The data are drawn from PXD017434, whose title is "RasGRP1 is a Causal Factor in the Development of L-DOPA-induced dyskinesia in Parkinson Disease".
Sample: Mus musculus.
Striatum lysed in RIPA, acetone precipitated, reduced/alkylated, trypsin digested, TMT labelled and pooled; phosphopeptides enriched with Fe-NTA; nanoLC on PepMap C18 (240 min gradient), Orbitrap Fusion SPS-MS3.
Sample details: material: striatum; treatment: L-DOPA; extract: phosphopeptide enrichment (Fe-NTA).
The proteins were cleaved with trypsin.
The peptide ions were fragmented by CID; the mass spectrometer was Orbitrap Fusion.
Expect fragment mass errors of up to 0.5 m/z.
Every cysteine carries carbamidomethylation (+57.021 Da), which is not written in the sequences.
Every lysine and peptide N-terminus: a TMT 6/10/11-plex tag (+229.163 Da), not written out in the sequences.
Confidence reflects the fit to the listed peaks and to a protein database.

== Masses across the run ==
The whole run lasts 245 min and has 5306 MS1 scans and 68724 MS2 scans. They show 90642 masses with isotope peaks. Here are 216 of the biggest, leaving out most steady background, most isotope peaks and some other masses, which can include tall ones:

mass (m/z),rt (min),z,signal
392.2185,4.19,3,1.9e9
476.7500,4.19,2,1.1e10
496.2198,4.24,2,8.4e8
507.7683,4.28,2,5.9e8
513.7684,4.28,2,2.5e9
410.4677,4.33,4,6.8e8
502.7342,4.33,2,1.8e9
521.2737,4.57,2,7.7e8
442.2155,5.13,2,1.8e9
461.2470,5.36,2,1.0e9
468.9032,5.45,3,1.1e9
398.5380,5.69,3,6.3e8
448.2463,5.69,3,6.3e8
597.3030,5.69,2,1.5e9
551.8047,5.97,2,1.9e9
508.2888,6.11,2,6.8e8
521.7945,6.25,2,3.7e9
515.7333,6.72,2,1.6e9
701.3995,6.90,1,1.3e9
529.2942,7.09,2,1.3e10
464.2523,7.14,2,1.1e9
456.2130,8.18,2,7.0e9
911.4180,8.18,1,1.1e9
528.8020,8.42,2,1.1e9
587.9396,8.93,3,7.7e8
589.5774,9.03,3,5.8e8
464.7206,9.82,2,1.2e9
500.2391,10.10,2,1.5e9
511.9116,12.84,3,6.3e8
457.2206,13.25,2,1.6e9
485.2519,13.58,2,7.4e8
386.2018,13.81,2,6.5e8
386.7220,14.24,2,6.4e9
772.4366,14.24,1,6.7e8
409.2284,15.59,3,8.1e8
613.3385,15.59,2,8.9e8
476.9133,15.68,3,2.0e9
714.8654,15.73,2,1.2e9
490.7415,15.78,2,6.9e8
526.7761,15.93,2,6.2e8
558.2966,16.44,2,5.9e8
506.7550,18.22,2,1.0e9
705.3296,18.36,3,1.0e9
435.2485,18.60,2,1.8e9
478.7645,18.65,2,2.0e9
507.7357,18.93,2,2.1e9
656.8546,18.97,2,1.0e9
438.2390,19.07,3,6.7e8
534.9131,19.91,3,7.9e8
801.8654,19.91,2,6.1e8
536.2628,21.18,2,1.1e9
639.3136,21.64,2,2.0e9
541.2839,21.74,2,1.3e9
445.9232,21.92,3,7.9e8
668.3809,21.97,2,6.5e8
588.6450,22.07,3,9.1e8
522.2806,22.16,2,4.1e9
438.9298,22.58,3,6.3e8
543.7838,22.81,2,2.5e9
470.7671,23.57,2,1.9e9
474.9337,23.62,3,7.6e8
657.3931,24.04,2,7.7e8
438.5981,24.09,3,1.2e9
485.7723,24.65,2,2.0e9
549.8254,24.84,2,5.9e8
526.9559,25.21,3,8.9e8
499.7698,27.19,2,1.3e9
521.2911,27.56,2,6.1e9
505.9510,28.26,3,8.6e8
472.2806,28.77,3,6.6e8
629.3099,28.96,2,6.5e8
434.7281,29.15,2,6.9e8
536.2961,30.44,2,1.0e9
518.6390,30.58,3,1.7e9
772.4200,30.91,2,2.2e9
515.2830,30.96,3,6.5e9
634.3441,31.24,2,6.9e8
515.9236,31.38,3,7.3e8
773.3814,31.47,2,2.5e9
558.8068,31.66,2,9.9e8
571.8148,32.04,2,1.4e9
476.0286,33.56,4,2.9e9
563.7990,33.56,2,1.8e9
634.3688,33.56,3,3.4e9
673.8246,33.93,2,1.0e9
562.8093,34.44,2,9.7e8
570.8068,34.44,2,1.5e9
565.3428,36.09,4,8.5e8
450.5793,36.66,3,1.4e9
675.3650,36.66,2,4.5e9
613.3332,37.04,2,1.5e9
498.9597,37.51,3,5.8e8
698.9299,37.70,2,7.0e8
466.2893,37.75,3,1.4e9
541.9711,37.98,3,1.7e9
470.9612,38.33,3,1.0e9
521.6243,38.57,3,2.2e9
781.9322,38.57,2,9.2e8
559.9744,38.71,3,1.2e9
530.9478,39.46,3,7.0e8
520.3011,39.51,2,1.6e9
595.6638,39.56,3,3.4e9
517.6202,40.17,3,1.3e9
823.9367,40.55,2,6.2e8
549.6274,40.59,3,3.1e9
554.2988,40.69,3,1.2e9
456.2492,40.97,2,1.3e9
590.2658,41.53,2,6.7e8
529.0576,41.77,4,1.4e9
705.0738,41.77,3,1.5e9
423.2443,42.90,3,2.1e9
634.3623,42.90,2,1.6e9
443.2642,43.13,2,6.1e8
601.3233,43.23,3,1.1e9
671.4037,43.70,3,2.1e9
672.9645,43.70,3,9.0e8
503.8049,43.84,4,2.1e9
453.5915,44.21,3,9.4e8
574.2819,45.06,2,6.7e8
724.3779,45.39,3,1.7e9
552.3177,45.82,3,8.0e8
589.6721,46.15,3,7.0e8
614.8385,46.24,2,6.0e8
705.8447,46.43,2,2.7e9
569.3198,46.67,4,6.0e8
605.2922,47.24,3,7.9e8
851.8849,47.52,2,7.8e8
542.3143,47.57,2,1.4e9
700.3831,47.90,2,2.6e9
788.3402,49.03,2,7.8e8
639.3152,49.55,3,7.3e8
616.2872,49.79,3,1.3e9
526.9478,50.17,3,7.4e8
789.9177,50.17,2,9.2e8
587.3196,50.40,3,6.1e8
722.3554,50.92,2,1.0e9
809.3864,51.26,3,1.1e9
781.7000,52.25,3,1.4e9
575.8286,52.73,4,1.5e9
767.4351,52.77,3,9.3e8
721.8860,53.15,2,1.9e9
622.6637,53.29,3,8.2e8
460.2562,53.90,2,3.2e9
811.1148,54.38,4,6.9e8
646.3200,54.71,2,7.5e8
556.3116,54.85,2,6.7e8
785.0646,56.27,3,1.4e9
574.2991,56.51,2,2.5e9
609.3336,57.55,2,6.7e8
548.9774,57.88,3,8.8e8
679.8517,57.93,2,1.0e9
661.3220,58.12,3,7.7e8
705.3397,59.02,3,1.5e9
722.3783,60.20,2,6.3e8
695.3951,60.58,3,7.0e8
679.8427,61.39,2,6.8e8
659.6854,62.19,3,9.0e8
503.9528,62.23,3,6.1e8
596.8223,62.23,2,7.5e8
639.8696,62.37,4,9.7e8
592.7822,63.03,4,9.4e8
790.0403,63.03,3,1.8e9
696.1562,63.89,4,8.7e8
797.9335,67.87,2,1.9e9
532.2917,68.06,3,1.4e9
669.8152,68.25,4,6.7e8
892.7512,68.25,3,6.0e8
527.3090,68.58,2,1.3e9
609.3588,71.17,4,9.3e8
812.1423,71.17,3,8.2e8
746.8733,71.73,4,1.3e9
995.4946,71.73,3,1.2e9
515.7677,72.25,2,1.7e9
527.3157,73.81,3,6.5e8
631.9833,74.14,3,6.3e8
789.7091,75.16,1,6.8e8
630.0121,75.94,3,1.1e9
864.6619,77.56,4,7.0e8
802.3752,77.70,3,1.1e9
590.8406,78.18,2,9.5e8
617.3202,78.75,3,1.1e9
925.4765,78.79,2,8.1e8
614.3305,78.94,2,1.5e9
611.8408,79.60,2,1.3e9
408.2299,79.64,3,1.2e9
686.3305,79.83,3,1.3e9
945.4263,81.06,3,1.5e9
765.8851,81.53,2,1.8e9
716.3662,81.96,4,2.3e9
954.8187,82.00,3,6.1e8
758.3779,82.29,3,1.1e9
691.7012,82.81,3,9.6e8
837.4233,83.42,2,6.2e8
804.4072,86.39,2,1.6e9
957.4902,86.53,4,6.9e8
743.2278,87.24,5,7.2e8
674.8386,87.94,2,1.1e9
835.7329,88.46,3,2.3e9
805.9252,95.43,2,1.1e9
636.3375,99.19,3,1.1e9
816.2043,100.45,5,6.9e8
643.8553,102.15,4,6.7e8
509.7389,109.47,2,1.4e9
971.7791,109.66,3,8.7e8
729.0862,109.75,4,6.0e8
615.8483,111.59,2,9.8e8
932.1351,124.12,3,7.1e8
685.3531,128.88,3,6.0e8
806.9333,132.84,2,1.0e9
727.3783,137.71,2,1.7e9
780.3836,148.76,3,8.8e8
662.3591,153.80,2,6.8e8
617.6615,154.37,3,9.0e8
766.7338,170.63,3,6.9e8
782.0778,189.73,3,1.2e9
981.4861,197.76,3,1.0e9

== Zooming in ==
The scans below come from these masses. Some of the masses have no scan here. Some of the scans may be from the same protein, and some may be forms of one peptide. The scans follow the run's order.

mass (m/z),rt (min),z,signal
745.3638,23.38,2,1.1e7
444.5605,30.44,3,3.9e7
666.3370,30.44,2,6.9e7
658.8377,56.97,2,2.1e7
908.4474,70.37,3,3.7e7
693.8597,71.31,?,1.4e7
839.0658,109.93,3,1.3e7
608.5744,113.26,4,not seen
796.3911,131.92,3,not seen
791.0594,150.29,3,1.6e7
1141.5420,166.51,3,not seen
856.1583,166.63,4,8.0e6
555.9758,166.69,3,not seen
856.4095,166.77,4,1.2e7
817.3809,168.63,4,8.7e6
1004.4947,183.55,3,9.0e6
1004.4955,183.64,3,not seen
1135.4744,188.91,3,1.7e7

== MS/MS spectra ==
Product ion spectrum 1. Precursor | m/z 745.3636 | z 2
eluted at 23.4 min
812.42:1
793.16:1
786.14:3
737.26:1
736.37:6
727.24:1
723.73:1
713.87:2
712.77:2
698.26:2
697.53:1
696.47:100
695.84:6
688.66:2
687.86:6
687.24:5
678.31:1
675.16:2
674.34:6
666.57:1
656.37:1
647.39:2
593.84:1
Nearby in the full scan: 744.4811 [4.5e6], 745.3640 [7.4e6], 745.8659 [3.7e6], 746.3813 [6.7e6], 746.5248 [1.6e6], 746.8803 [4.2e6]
Call: TTSRES[Phospho]SLSGR, probability 15%; or TTSRESS[Phospho]LSGR, probability 15%; or TTSRESSLS[Phospho]GR, probability 10%; or TTS[Phospho]RESSLSGR, probability 10%; or something else, probability 50%
Localization is not certain.
From: Caskin-1 (Caskin1, Q6P9K8), if the peptide is right
Peak annotations, taking the likeliest candidate: prec-H3PO4++ (696.47); prec-H2O++ (736.37)

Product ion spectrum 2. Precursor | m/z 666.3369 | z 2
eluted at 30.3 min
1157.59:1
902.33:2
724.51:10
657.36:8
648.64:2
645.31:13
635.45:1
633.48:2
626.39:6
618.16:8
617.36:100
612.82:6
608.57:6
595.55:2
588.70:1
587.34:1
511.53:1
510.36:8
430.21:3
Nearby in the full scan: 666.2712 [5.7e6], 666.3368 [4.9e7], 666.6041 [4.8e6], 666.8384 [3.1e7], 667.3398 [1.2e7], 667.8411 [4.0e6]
Call: SLPQS[Phospho]PTHR, probability 90%
From: Caskin-1 (Caskin1, Q6P9K8)
Peak annotations: prec-H3PO4++ (617.36); b5-H3PO4 (724.51); y4 (510.36); prec-H2O++ (657.36); b2 (430.21); b8 (1157.59); y4 isotope (511.53)

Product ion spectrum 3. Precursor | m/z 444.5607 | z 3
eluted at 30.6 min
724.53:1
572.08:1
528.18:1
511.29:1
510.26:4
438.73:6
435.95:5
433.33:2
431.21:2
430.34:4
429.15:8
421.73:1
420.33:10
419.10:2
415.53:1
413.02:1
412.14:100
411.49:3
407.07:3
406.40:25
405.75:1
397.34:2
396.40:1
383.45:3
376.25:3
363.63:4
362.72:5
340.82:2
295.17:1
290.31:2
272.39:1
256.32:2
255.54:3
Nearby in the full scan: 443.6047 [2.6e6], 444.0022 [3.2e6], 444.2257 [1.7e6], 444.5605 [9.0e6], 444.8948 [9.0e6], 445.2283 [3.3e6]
Call: SLPQS[Phospho]PTHR, probability 85%; or S[Phospho]LPQSPTHR, probability 15%
Localization is not certain.
From: Caskin-1 (Caskin1, Q6P9K8)
Peak annotations, taking the likeliest candidate: prec-H3PO4+++ (412.14); prec-H2O+++ (438.73); b5-H3PO4++ (362.72); y4 (510.26); y5-H3PO4++ (290.31); y4 isotope (511.29)

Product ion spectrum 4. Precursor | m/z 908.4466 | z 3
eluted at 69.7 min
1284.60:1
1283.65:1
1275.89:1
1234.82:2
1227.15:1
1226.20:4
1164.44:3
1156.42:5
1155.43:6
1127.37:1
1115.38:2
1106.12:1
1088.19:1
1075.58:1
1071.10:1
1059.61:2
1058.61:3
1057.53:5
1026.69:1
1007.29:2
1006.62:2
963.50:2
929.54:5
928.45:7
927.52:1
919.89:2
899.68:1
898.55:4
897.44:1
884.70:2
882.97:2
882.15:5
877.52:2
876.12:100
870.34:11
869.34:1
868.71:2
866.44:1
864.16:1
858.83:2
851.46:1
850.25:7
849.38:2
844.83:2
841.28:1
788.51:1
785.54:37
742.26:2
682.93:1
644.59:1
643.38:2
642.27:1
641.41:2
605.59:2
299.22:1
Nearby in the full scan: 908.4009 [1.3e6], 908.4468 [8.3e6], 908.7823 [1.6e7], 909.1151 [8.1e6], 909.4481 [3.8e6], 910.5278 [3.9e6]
Call: S[Phospho]VSESSPGDSPVKPPEGSSGAAR, probability 50%; or SVS[Phospho]ESSPGDSPVKPPEGSSGAAR, probability 25%; or SVSESS[Phospho]PGDSPVKPPEGSSGAAR, probability 10%; or SVSES[Phospho]SPGDSPVKPPEGSSGAAR, probability 5%
Localization is not certain.
From: Caskin-1 (Caskin1, Q6P9K8)
Peak annotations, taking the likeliest candidate: prec-H3PO4+++ (876.12); y10 (928.45); y10 isotope (929.54); b9-H3PO4 (1057.53); b22-H3PO4++ (1226.20); y22++ (1164.44); b9-H3PO4 isotope (1058.61); y11++ (643.38)

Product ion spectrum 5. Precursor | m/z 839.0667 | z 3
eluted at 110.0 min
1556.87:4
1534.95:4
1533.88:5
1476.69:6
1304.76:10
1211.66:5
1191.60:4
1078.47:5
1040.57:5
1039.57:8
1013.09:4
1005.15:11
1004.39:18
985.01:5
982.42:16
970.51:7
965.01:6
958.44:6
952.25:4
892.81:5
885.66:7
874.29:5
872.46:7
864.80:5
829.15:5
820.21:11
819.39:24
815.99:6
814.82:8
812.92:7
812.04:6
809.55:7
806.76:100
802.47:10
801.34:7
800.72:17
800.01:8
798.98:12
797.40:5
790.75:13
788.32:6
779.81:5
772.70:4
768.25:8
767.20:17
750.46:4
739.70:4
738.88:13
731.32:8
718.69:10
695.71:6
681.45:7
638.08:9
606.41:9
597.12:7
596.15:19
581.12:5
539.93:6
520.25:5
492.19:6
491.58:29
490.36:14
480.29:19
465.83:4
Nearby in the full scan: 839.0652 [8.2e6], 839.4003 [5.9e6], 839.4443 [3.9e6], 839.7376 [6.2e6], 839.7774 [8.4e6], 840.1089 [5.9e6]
Call: HISS[Phospho]SQELLGDGPPGPGSPMSR, probability 40%; or HISSS[Phospho]QELLGDGPPGPGSPMSR, probability 35%; or HIS[Phospho]SSQELLGDGPPGPGSPMSR, probability 25%
Localization is not certain.
From: Caskin-1 (Caskin1, Q6P9K8)
Peak annotations, taking the likeliest candidate: prec-H3PO4+++ (806.76); b2 (480.29); b8++ (596.15); b18-H2O++ (1004.39); b13-H3PO4++ or b12++ (767.20); y10 (982.42); y4 (490.36); b11++ (738.88); b9 (1304.76); b12-H3PO4++ (718.69); y13++ (606.41); y11 (1039.57); y7 (731.32); b10++ (681.45); b7++ (539.93); y8 (788.32); b11 (1476.69); y11 isotope (1040.57); b12 (1533.88); y13 (1211.66); y11++ (520.25); b8 (1191.60); b12 isotope (1534.95); b19-H3PO4++ (1013.09)

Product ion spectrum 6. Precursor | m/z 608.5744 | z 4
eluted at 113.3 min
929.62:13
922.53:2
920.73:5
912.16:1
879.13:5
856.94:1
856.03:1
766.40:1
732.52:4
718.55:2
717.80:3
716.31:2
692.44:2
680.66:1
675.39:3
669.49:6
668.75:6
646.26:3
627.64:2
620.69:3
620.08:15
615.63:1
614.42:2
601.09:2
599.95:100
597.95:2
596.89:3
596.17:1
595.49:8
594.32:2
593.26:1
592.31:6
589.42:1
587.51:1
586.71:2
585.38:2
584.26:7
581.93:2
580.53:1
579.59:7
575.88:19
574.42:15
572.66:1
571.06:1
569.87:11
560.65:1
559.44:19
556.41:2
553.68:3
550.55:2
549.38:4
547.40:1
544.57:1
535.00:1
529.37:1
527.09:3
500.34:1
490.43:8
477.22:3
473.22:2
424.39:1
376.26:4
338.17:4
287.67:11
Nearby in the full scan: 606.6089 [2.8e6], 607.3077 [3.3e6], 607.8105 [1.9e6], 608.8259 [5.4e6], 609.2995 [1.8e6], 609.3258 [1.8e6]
Call: QVLPSGASHFT[Phospho]PPQTPTK, probability 85%; or QVLPSGAS[Phospho]HFTPPQTPTK, probability 10%
Localization is not certain.
From: Caskin-1 (Caskin1, Q6P9K8)
Peak annotations, taking the likeliest candidate: y3 (574.42); b15++ (929.62); y3++ (287.67); b11-H3PO4++ (668.75); b14++ (879.13); y1 (376.26); y4 (675.39); y2 (477.22); y9-H3PO4++ (614.42)

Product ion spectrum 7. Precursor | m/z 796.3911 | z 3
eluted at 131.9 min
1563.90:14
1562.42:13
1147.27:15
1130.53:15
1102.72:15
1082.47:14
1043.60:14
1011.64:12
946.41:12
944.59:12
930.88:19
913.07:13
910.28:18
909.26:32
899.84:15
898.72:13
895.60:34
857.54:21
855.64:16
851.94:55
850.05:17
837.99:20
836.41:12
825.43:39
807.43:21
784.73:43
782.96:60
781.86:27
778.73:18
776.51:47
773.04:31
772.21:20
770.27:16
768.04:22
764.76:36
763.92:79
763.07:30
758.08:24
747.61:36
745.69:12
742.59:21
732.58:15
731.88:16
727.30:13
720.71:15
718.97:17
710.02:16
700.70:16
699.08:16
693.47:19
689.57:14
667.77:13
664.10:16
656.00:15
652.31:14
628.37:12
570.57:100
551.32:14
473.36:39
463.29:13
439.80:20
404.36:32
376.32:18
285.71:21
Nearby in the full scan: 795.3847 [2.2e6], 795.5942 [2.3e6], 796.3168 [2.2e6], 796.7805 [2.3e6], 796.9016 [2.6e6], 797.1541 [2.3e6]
Call: SQEY[Phospho]LLDEGM[Oxidation]APGTPPK, probability 60%; or S[Phospho]QEYLLDEGM[Oxidation]APGTPPK, probability 30%
Localization is not certain.
From: Caskin-1 (Caskin1, Q6P9K8)
Peak annotations, taking the likeliest candidate: y3 (570.57); y6 (825.43); y2 (473.36); b14++ (909.26); b11-H2O++ (773.04); b11++ (781.86); y3++ (285.71); y6-H2O (807.43); y1 (376.32); b13-H2O++ (850.05); b9-H2O++ or y11-H2O++ (664.10); a7 (1130.53); y8 or b6 (1043.60)

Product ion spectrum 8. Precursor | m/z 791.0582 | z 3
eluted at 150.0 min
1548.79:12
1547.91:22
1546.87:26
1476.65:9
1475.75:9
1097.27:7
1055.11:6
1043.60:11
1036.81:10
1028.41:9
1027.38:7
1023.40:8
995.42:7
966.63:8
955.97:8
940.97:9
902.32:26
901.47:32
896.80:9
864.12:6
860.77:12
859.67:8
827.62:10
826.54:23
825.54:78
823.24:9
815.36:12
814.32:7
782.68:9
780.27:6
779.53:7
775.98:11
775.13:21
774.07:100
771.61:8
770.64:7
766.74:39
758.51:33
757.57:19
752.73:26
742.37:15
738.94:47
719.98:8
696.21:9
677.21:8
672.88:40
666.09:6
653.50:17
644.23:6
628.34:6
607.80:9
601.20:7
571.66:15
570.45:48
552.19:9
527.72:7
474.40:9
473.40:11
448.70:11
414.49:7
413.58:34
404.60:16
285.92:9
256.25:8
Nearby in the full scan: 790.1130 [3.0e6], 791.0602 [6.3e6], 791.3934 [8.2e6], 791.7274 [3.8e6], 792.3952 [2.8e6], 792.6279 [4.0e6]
Call: SQEY[Phospho]LLDEGMAPGTPPK, probability 95%
From: Caskin-1 (Caskin1, Q6P9K8)
Peak annotations: b11++ (774.07); y6 (825.54); y3 (570.45); b9++ (672.88); y6++ (413.58); b14++ (901.47); b11 (1546.87); y6 isotope (826.54); b11 isotope (1547.91); y4-H2O (653.50); y2 (473.40); b6 (1043.60); y10++ (607.80); y16++ (1028.41); y7 (896.80); b10 (1475.75); b10 isotope (1476.65); b15-H2O++ (940.97); y3++ (285.92); b8++ (644.23)

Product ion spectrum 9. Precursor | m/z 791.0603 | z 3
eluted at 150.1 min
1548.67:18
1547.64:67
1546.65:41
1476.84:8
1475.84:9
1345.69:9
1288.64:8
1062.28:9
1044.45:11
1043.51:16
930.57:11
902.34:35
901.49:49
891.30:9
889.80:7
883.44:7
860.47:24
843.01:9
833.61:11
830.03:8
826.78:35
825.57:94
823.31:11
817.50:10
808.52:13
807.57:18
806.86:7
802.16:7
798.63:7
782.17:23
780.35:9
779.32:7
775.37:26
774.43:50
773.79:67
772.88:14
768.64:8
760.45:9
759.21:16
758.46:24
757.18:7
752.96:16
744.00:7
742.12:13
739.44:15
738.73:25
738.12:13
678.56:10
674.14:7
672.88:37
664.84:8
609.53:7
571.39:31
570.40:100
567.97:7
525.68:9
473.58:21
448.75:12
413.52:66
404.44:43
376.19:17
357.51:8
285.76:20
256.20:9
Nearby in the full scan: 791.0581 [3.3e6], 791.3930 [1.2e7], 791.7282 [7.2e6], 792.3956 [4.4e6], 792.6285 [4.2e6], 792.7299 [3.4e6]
The same precursor as scan 8 and at about the same time. Shared peaks include that scan's b9++, b11, b11++, b14++, y3, y3++, y6 and y6++.
Call: SQEY[Phospho]LLDEGMAPGTPPK, probability 95%; or S[Phospho]QEYLLDEGMAPGTPPK, probability 5%
Localization is not certain.
From: Caskin-1 (Caskin1, Q6P9K8)
Peak annotations, taking the likeliest candidate: y3 (570.40); y6 (825.57); b11++ (773.79); y6++ (413.52); b14++ (901.49); b11 (1546.65); b9++ (672.88); y3 isotope (571.39); b10++ (738.73); y3++ (285.76); y6-H2O (807.57); y1 (376.19); b6 (1043.51); y7++ (448.75); b5 (930.57); b6 isotope (1044.45); y11++ (664.84)

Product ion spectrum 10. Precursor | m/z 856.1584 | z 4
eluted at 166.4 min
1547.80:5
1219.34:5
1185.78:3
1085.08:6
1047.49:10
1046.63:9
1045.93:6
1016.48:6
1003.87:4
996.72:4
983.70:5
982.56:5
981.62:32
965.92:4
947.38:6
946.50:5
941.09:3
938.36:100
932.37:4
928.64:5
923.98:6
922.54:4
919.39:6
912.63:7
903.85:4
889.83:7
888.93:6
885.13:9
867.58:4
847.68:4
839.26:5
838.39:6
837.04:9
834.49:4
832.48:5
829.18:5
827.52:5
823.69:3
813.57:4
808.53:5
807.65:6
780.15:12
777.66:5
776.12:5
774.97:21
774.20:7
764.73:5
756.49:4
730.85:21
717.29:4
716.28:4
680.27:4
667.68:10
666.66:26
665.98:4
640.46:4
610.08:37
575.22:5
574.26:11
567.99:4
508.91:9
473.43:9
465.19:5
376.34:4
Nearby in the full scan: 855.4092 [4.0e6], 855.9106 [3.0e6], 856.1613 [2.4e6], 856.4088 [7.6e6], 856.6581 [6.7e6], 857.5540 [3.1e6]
Call: TPQSLEMMAIESPPPSEPAAAECQS[Phospho]PK, probability 90%
From: Caskin-1 (Caskin1, Q6P9K8)
Peak annotations: y15++ (938.36); b9++ (610.08); y16++ (981.62); b10++ (666.66); b11++ (730.85); b8++ (574.26); y2 (473.43); b7++ (508.91); b7 (1016.48); y17++ (1045.93); y15-H3PO4++ (888.93); b12 (1547.80); y1 (376.34); y16-H3PO4++ (932.37); b5 (756.49); y3 (640.46)

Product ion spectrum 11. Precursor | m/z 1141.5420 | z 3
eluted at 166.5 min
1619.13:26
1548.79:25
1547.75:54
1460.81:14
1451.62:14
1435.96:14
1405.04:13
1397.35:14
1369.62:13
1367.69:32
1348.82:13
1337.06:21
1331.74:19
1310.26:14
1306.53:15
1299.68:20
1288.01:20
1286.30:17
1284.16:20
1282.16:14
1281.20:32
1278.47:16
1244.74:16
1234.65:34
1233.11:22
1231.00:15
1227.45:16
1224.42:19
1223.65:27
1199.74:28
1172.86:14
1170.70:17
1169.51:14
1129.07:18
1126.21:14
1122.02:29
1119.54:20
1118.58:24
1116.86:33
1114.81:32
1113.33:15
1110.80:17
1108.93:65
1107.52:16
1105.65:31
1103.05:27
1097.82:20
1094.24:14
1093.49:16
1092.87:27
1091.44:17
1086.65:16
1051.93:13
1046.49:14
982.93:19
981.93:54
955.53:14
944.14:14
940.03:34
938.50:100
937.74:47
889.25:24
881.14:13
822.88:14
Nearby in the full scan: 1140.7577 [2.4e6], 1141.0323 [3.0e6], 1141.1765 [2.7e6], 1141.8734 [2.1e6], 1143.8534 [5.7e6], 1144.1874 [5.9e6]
Call: TPQSLEMMAIESPPPSEPAAAECQS[Phospho]PK at M+1, probability 30%; or TPQSLEMMAIESPPPS[Phospho]EPAAAECQSPK at M+1, probability 10%; or something else, probability 60%
Localization is not certain.
From: Caskin-1 (Caskin1, Q6P9K8), if the peptide is right
Peak annotations, taking the likeliest candidate: prec-H3PO4+++ (1108.93); y16++ (981.93); b12 (1547.75); y15++ (937.74); y10 (1367.69); y8 (1199.74); b12 isotope (1548.79); b10 (1331.74); b13++ (822.88); b11 (1460.81)

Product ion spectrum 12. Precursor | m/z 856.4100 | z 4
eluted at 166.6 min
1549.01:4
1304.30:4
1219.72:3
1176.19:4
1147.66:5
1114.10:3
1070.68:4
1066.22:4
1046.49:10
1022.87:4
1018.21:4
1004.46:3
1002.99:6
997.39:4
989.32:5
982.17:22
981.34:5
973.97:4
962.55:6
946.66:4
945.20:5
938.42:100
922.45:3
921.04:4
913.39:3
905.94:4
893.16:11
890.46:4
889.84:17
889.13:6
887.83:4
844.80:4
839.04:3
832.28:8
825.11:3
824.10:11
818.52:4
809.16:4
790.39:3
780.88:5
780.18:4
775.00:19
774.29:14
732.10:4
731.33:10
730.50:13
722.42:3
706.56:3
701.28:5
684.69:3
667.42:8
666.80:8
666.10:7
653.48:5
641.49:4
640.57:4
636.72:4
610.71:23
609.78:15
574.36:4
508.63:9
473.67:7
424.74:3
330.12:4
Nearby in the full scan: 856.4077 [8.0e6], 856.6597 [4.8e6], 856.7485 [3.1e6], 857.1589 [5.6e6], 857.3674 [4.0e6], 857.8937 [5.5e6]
Call: TPQSLEMMAIESPPPSEPAAAECQS[Phospho]PK at M+1, probability 70%; or TPQSLEMMAIESPPPSEPAAAECQ[Deamidated]S[Phospho]PK, probability 10%; or TPQSLEMMAIESPPPS[Phospho]EPAAAECQSPK at M+1, probability 5%; or something else, probability 15%
From: Caskin-1 (Caskin1, Q6P9K8)
Peak annotations, taking the likeliest candidate: y15++ (938.42); y14++ (889.84); b9++ (609.78); b12++ (774.29); b7++ (508.63); y15-H3PO4++ (889.13)

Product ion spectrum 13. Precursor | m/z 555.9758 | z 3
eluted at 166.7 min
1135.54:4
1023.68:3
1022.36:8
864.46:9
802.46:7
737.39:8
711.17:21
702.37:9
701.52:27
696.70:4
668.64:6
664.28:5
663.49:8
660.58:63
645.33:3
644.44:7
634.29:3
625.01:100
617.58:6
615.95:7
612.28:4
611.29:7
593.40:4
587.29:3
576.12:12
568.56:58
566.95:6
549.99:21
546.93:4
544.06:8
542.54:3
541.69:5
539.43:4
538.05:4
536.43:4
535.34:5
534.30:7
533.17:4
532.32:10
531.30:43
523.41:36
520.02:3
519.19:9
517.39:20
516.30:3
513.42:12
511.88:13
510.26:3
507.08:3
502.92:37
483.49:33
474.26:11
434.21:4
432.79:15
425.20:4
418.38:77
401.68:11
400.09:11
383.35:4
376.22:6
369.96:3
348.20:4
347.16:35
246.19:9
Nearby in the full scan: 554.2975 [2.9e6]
Call: T[Phospho]LSGPVTGLLATAR, probability 60%; or TLS[Phospho]GPVTGLLATAR, probability 40%
Localization is not certain.
From: Caskin-1 (Caskin1, Q6P9K8)
Peak annotations, taking the likeliest candidate: b10++ (625.01); y4 (418.38); b11++ (660.58); b9++ (568.56); y5 (531.30); b8-H2O++ (502.92); prec-H3PO4+++ (523.41); y3 (347.16); b7++ (483.49); y7 (701.52); prec-H2O+++ (549.99); b12++ (711.17); b6++ (432.79); b8++ (511.88); b3-H3PO4 or y5-H2O (513.42); b10-H3PO4++ (576.12); y8++ (401.68); b7-H2O++ (474.26); y5 isotope (532.32); b9-H3PO4++ or y11-H2O++ (519.19); b6 (864.46); y7 isotope (702.37); y2 (246.19); b8 (1022.36); b3 (611.29); y6 (644.44); y8 (802.46); b3-H2O (593.40); b9 (1135.54); b7-H3PO4++ (434.21); b3 isotope (612.28); y6 isotope (645.33)

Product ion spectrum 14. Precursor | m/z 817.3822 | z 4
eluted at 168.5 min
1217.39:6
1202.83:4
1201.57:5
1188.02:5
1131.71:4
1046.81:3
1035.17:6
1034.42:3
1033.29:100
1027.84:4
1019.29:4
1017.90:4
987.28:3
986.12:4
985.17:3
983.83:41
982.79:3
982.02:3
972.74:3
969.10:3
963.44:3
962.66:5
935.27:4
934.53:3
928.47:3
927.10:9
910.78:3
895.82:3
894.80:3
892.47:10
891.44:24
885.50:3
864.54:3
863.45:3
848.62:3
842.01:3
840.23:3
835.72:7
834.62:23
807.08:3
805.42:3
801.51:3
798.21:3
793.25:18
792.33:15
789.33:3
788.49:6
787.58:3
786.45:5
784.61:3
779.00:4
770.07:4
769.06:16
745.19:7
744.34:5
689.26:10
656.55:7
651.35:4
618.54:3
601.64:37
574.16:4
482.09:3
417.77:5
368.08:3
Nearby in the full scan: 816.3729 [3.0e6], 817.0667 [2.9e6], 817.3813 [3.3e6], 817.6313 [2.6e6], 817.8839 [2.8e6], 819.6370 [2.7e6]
Call: YAAS[Phospho]DS[Phospho]EPERDELLVPAAAGPYATVQR at M+1, probability 55%; or Y[Phospho]AASDS[Phospho]EPERDELLVPAAAGPYATVQR at M+1, probability 15%; or Y[Phospho]AAS[Phospho]DSEPERDELLVPAAAGPYATVQR at M+1, probability 15%; or something else, probability 15%
Localization is not certain.
From: Caskin-1 (Caskin1, Q6P9K8)
Peak annotations, taking the likeliest candidate: b15++ or y10 (1033.29); b14++ or b15-H3PO4++ (983.83); y12++ (601.64); y8 (891.44); y7 (834.62); y8 isotope (892.47); b13++ (927.10); y7 isotope (835.72); b19++ (1188.02); y12 (1201.57); y5 (574.16); b14-H3PO4++ (934.53)

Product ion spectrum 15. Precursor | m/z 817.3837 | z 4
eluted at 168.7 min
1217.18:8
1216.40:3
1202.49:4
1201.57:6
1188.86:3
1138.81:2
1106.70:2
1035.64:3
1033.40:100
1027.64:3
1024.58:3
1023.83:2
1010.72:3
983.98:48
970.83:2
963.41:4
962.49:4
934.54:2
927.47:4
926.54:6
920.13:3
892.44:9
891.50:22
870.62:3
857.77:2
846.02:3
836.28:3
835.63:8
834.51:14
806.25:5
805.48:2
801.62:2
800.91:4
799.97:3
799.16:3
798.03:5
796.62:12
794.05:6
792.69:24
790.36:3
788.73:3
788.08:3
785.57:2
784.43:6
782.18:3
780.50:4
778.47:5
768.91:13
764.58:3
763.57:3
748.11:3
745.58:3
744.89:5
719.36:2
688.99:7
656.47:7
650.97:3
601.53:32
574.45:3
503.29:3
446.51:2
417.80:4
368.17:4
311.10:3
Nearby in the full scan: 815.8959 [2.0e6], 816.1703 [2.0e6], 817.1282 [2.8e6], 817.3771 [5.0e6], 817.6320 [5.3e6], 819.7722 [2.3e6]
Call: YAAS[Phospho]DS[Phospho]EPERDELLVPAAAGPYATVQR at M+1, probability 50%; or Y[Phospho]AAS[Phospho]DSEPERDELLVPAAAGPYATVQR at M+1, probability 25%; or Y[Phospho]AASDS[Phospho]EPERDELLVPAAAGPYATVQR at M+1, probability 15%
Localization is not certain.
From: Caskin-1 (Caskin1, Q6P9K8)
Peak annotations, taking the likeliest candidate: y10 (1033.40); y12++ (601.53); prec-H3PO4++++ (792.69); y8 (891.50); y7 (834.51); y8 isotope (892.44); y7 isotope (835.63); y12 (1201.57); y9 (962.49); y12 isotope (1202.49); y4 (503.29); y13++ (650.97); b14-H3PO4++ (934.54)

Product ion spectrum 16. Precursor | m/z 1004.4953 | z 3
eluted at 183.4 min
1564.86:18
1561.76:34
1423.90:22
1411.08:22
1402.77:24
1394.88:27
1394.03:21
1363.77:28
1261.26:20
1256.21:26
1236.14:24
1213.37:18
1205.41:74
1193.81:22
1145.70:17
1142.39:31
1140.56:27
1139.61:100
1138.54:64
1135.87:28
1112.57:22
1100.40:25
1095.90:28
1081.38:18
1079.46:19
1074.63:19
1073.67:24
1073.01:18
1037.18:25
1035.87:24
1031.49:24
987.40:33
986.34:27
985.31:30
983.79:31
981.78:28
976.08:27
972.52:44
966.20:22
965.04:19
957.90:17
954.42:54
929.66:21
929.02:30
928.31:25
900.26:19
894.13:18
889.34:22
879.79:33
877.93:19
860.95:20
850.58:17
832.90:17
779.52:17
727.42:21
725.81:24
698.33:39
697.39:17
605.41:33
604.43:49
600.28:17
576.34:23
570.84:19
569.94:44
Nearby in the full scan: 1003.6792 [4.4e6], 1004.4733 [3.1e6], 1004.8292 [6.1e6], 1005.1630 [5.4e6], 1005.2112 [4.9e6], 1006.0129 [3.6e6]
Call: TGSEPS[Phospho]PPQGGGSLGPSAPPEEIWVLR, probability 75%; or TGSEPSPPQGGGS[Phospho]LGPSAPPEEIWVLR, probability 10%; or something else, probability 15%
Localization is not certain.
From: Caskin-1 (Caskin1, Q6P9K8)
Peak annotations, taking the likeliest candidate: y9 (1138.54); b4 (604.43); y9++ (569.94); b14 (1561.76); y13++ (725.81); a4 (576.34); y12 (1394.03); y21++ (1073.01); y12++ (697.39)

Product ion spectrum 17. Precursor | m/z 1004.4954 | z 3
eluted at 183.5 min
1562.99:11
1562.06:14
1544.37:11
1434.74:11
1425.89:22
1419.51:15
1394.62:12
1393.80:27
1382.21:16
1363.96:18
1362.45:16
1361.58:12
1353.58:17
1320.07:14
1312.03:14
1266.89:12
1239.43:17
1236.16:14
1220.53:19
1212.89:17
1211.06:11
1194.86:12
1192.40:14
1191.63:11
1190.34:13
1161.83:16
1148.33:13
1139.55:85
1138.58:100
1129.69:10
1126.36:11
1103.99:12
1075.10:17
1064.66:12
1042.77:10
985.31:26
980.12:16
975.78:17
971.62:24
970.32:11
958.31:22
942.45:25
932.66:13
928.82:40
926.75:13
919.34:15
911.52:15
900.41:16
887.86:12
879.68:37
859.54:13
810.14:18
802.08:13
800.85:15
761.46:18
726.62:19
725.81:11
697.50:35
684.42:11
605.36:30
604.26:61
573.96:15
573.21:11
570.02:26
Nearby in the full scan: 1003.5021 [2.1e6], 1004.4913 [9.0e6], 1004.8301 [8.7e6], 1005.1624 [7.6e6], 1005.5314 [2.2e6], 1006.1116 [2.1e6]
Call: TGSEPS[Phospho]PPQGGGSLGPSAPPEEIWVLR, probability 85%; or something else, probability 15%
From: Caskin-1 (Caskin1, Q6P9K8)
Peak annotations: y9 (1138.58); y9 isotope (1139.55); b4 (604.26); b18-H2O++ (928.82); y12++ (697.50); b4 isotope (605.36); y12 (1393.80); y9++ (570.02); b15++ (810.14); y19++ (975.78); b26++ (1419.51); y18++ (911.52); b9 (1190.34); y12 isotope (1394.62); b12 (1361.58); y4 (573.21); y13++ (725.81); y10-H2O (1191.63)

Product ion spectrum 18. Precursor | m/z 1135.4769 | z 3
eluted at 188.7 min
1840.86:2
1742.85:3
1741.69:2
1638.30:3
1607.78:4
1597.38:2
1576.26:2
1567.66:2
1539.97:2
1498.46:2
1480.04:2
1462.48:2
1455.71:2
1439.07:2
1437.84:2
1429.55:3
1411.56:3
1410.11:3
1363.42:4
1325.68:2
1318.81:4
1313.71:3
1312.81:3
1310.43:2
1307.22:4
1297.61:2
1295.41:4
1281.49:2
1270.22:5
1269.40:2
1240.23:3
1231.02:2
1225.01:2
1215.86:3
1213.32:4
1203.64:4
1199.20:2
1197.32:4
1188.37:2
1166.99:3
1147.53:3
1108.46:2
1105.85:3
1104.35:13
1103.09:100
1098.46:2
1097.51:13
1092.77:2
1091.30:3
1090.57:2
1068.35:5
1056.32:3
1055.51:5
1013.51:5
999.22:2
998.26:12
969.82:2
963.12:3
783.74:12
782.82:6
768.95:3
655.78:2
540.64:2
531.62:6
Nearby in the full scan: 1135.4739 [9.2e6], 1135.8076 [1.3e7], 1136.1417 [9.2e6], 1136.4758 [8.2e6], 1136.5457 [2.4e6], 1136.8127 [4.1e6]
Call: SVDFNNWKDWEDDS[Phospho]DEDMSNFDR, probability 70%; or something else, probability 30%
From: Prostaglandin E synthase 3 (Ptges3, Q9R0Q7), if the peptide is right
Peak annotations: prec-H3PO4+++ (1103.09); b12++ (998.26); b13++ (1055.51); y8 (1013.51); y18++ (1307.22); b17++ (1318.81); y10 (1295.41); b15-H3PO4++ (1147.53); y14-H3PO4 (1742.85); b7 (1092.77); y20++ (1437.84)

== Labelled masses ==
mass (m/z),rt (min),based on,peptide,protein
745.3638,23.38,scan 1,TTSRES[Phospho]SLSGR (only a guess),"Caskin1, if the peptide is right"
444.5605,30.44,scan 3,SLPQS[Phospho]PTHR (site uncertain),Caskin1
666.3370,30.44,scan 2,SLPQS[Phospho]PTHR,Caskin1
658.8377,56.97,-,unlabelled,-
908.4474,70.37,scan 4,S[Phospho]VSESSPGDSPVKPPEGSSGAAR (site uncertain),Caskin1
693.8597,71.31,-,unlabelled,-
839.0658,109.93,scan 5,HISS[Phospho]SQELLGDGPPGPGSPMSR (site uncertain),Caskin1
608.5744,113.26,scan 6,QVLPSGASHFT[Phospho]PPQTPTK (site uncertain),Caskin1
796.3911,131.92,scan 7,SQEY[Phospho]LLDEGM[Oxidation]APGTPPK (site uncertain),Caskin1
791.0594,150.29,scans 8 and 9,SQEY[Phospho]LLDEGMAPGTPPK,Caskin1
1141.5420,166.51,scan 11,TPQSLEMMAIESPPPSEPAAAECQS[Phospho]PK at M+1 (only a guess),"Caskin1, if the peptide is right"
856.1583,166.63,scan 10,TPQSLEMMAIESPPPSEPAAAECQS[Phospho]PK,Caskin1
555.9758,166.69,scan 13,T[Phospho]LSGPVTGLLATAR (site uncertain),Caskin1
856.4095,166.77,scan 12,TPQSLEMMAIESPPPSEPAAAECQS[Phospho]PK at M+1 (modification uncertain),Caskin1
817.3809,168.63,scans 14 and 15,YAAS[Phospho]DS[Phospho]EPERDELLVPAAAGPYATVQR at M+1 (site uncertain),Caskin1
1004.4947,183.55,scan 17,TGSEPS[Phospho]PPQGGGSLGPSAPPEEIWVLR,Caskin1
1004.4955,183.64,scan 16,TGSEPS[Phospho]PPQGGGSLGPSAPPEEIWVLR (site uncertain),Caskin1
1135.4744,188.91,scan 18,SVDFNNWKDWEDDS[Phospho]DEDMSNFDR (uncertain),"Ptges3, if the peptide is right"

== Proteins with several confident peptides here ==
- Scans 2, 3, 4, 5, 6, 7, 8, 9, 10, 12, 13, 14, 15, 16 and 17: 9 peptides of Caskin-1 (Caskin1, Q6P9K8). These scans cover residues 353-379, 423-445, 626-652, 706-744, 769-786, 824-832, 888-914 and 1067-1080 of its 1431 residues. Scans 1 and 11 may belong here too.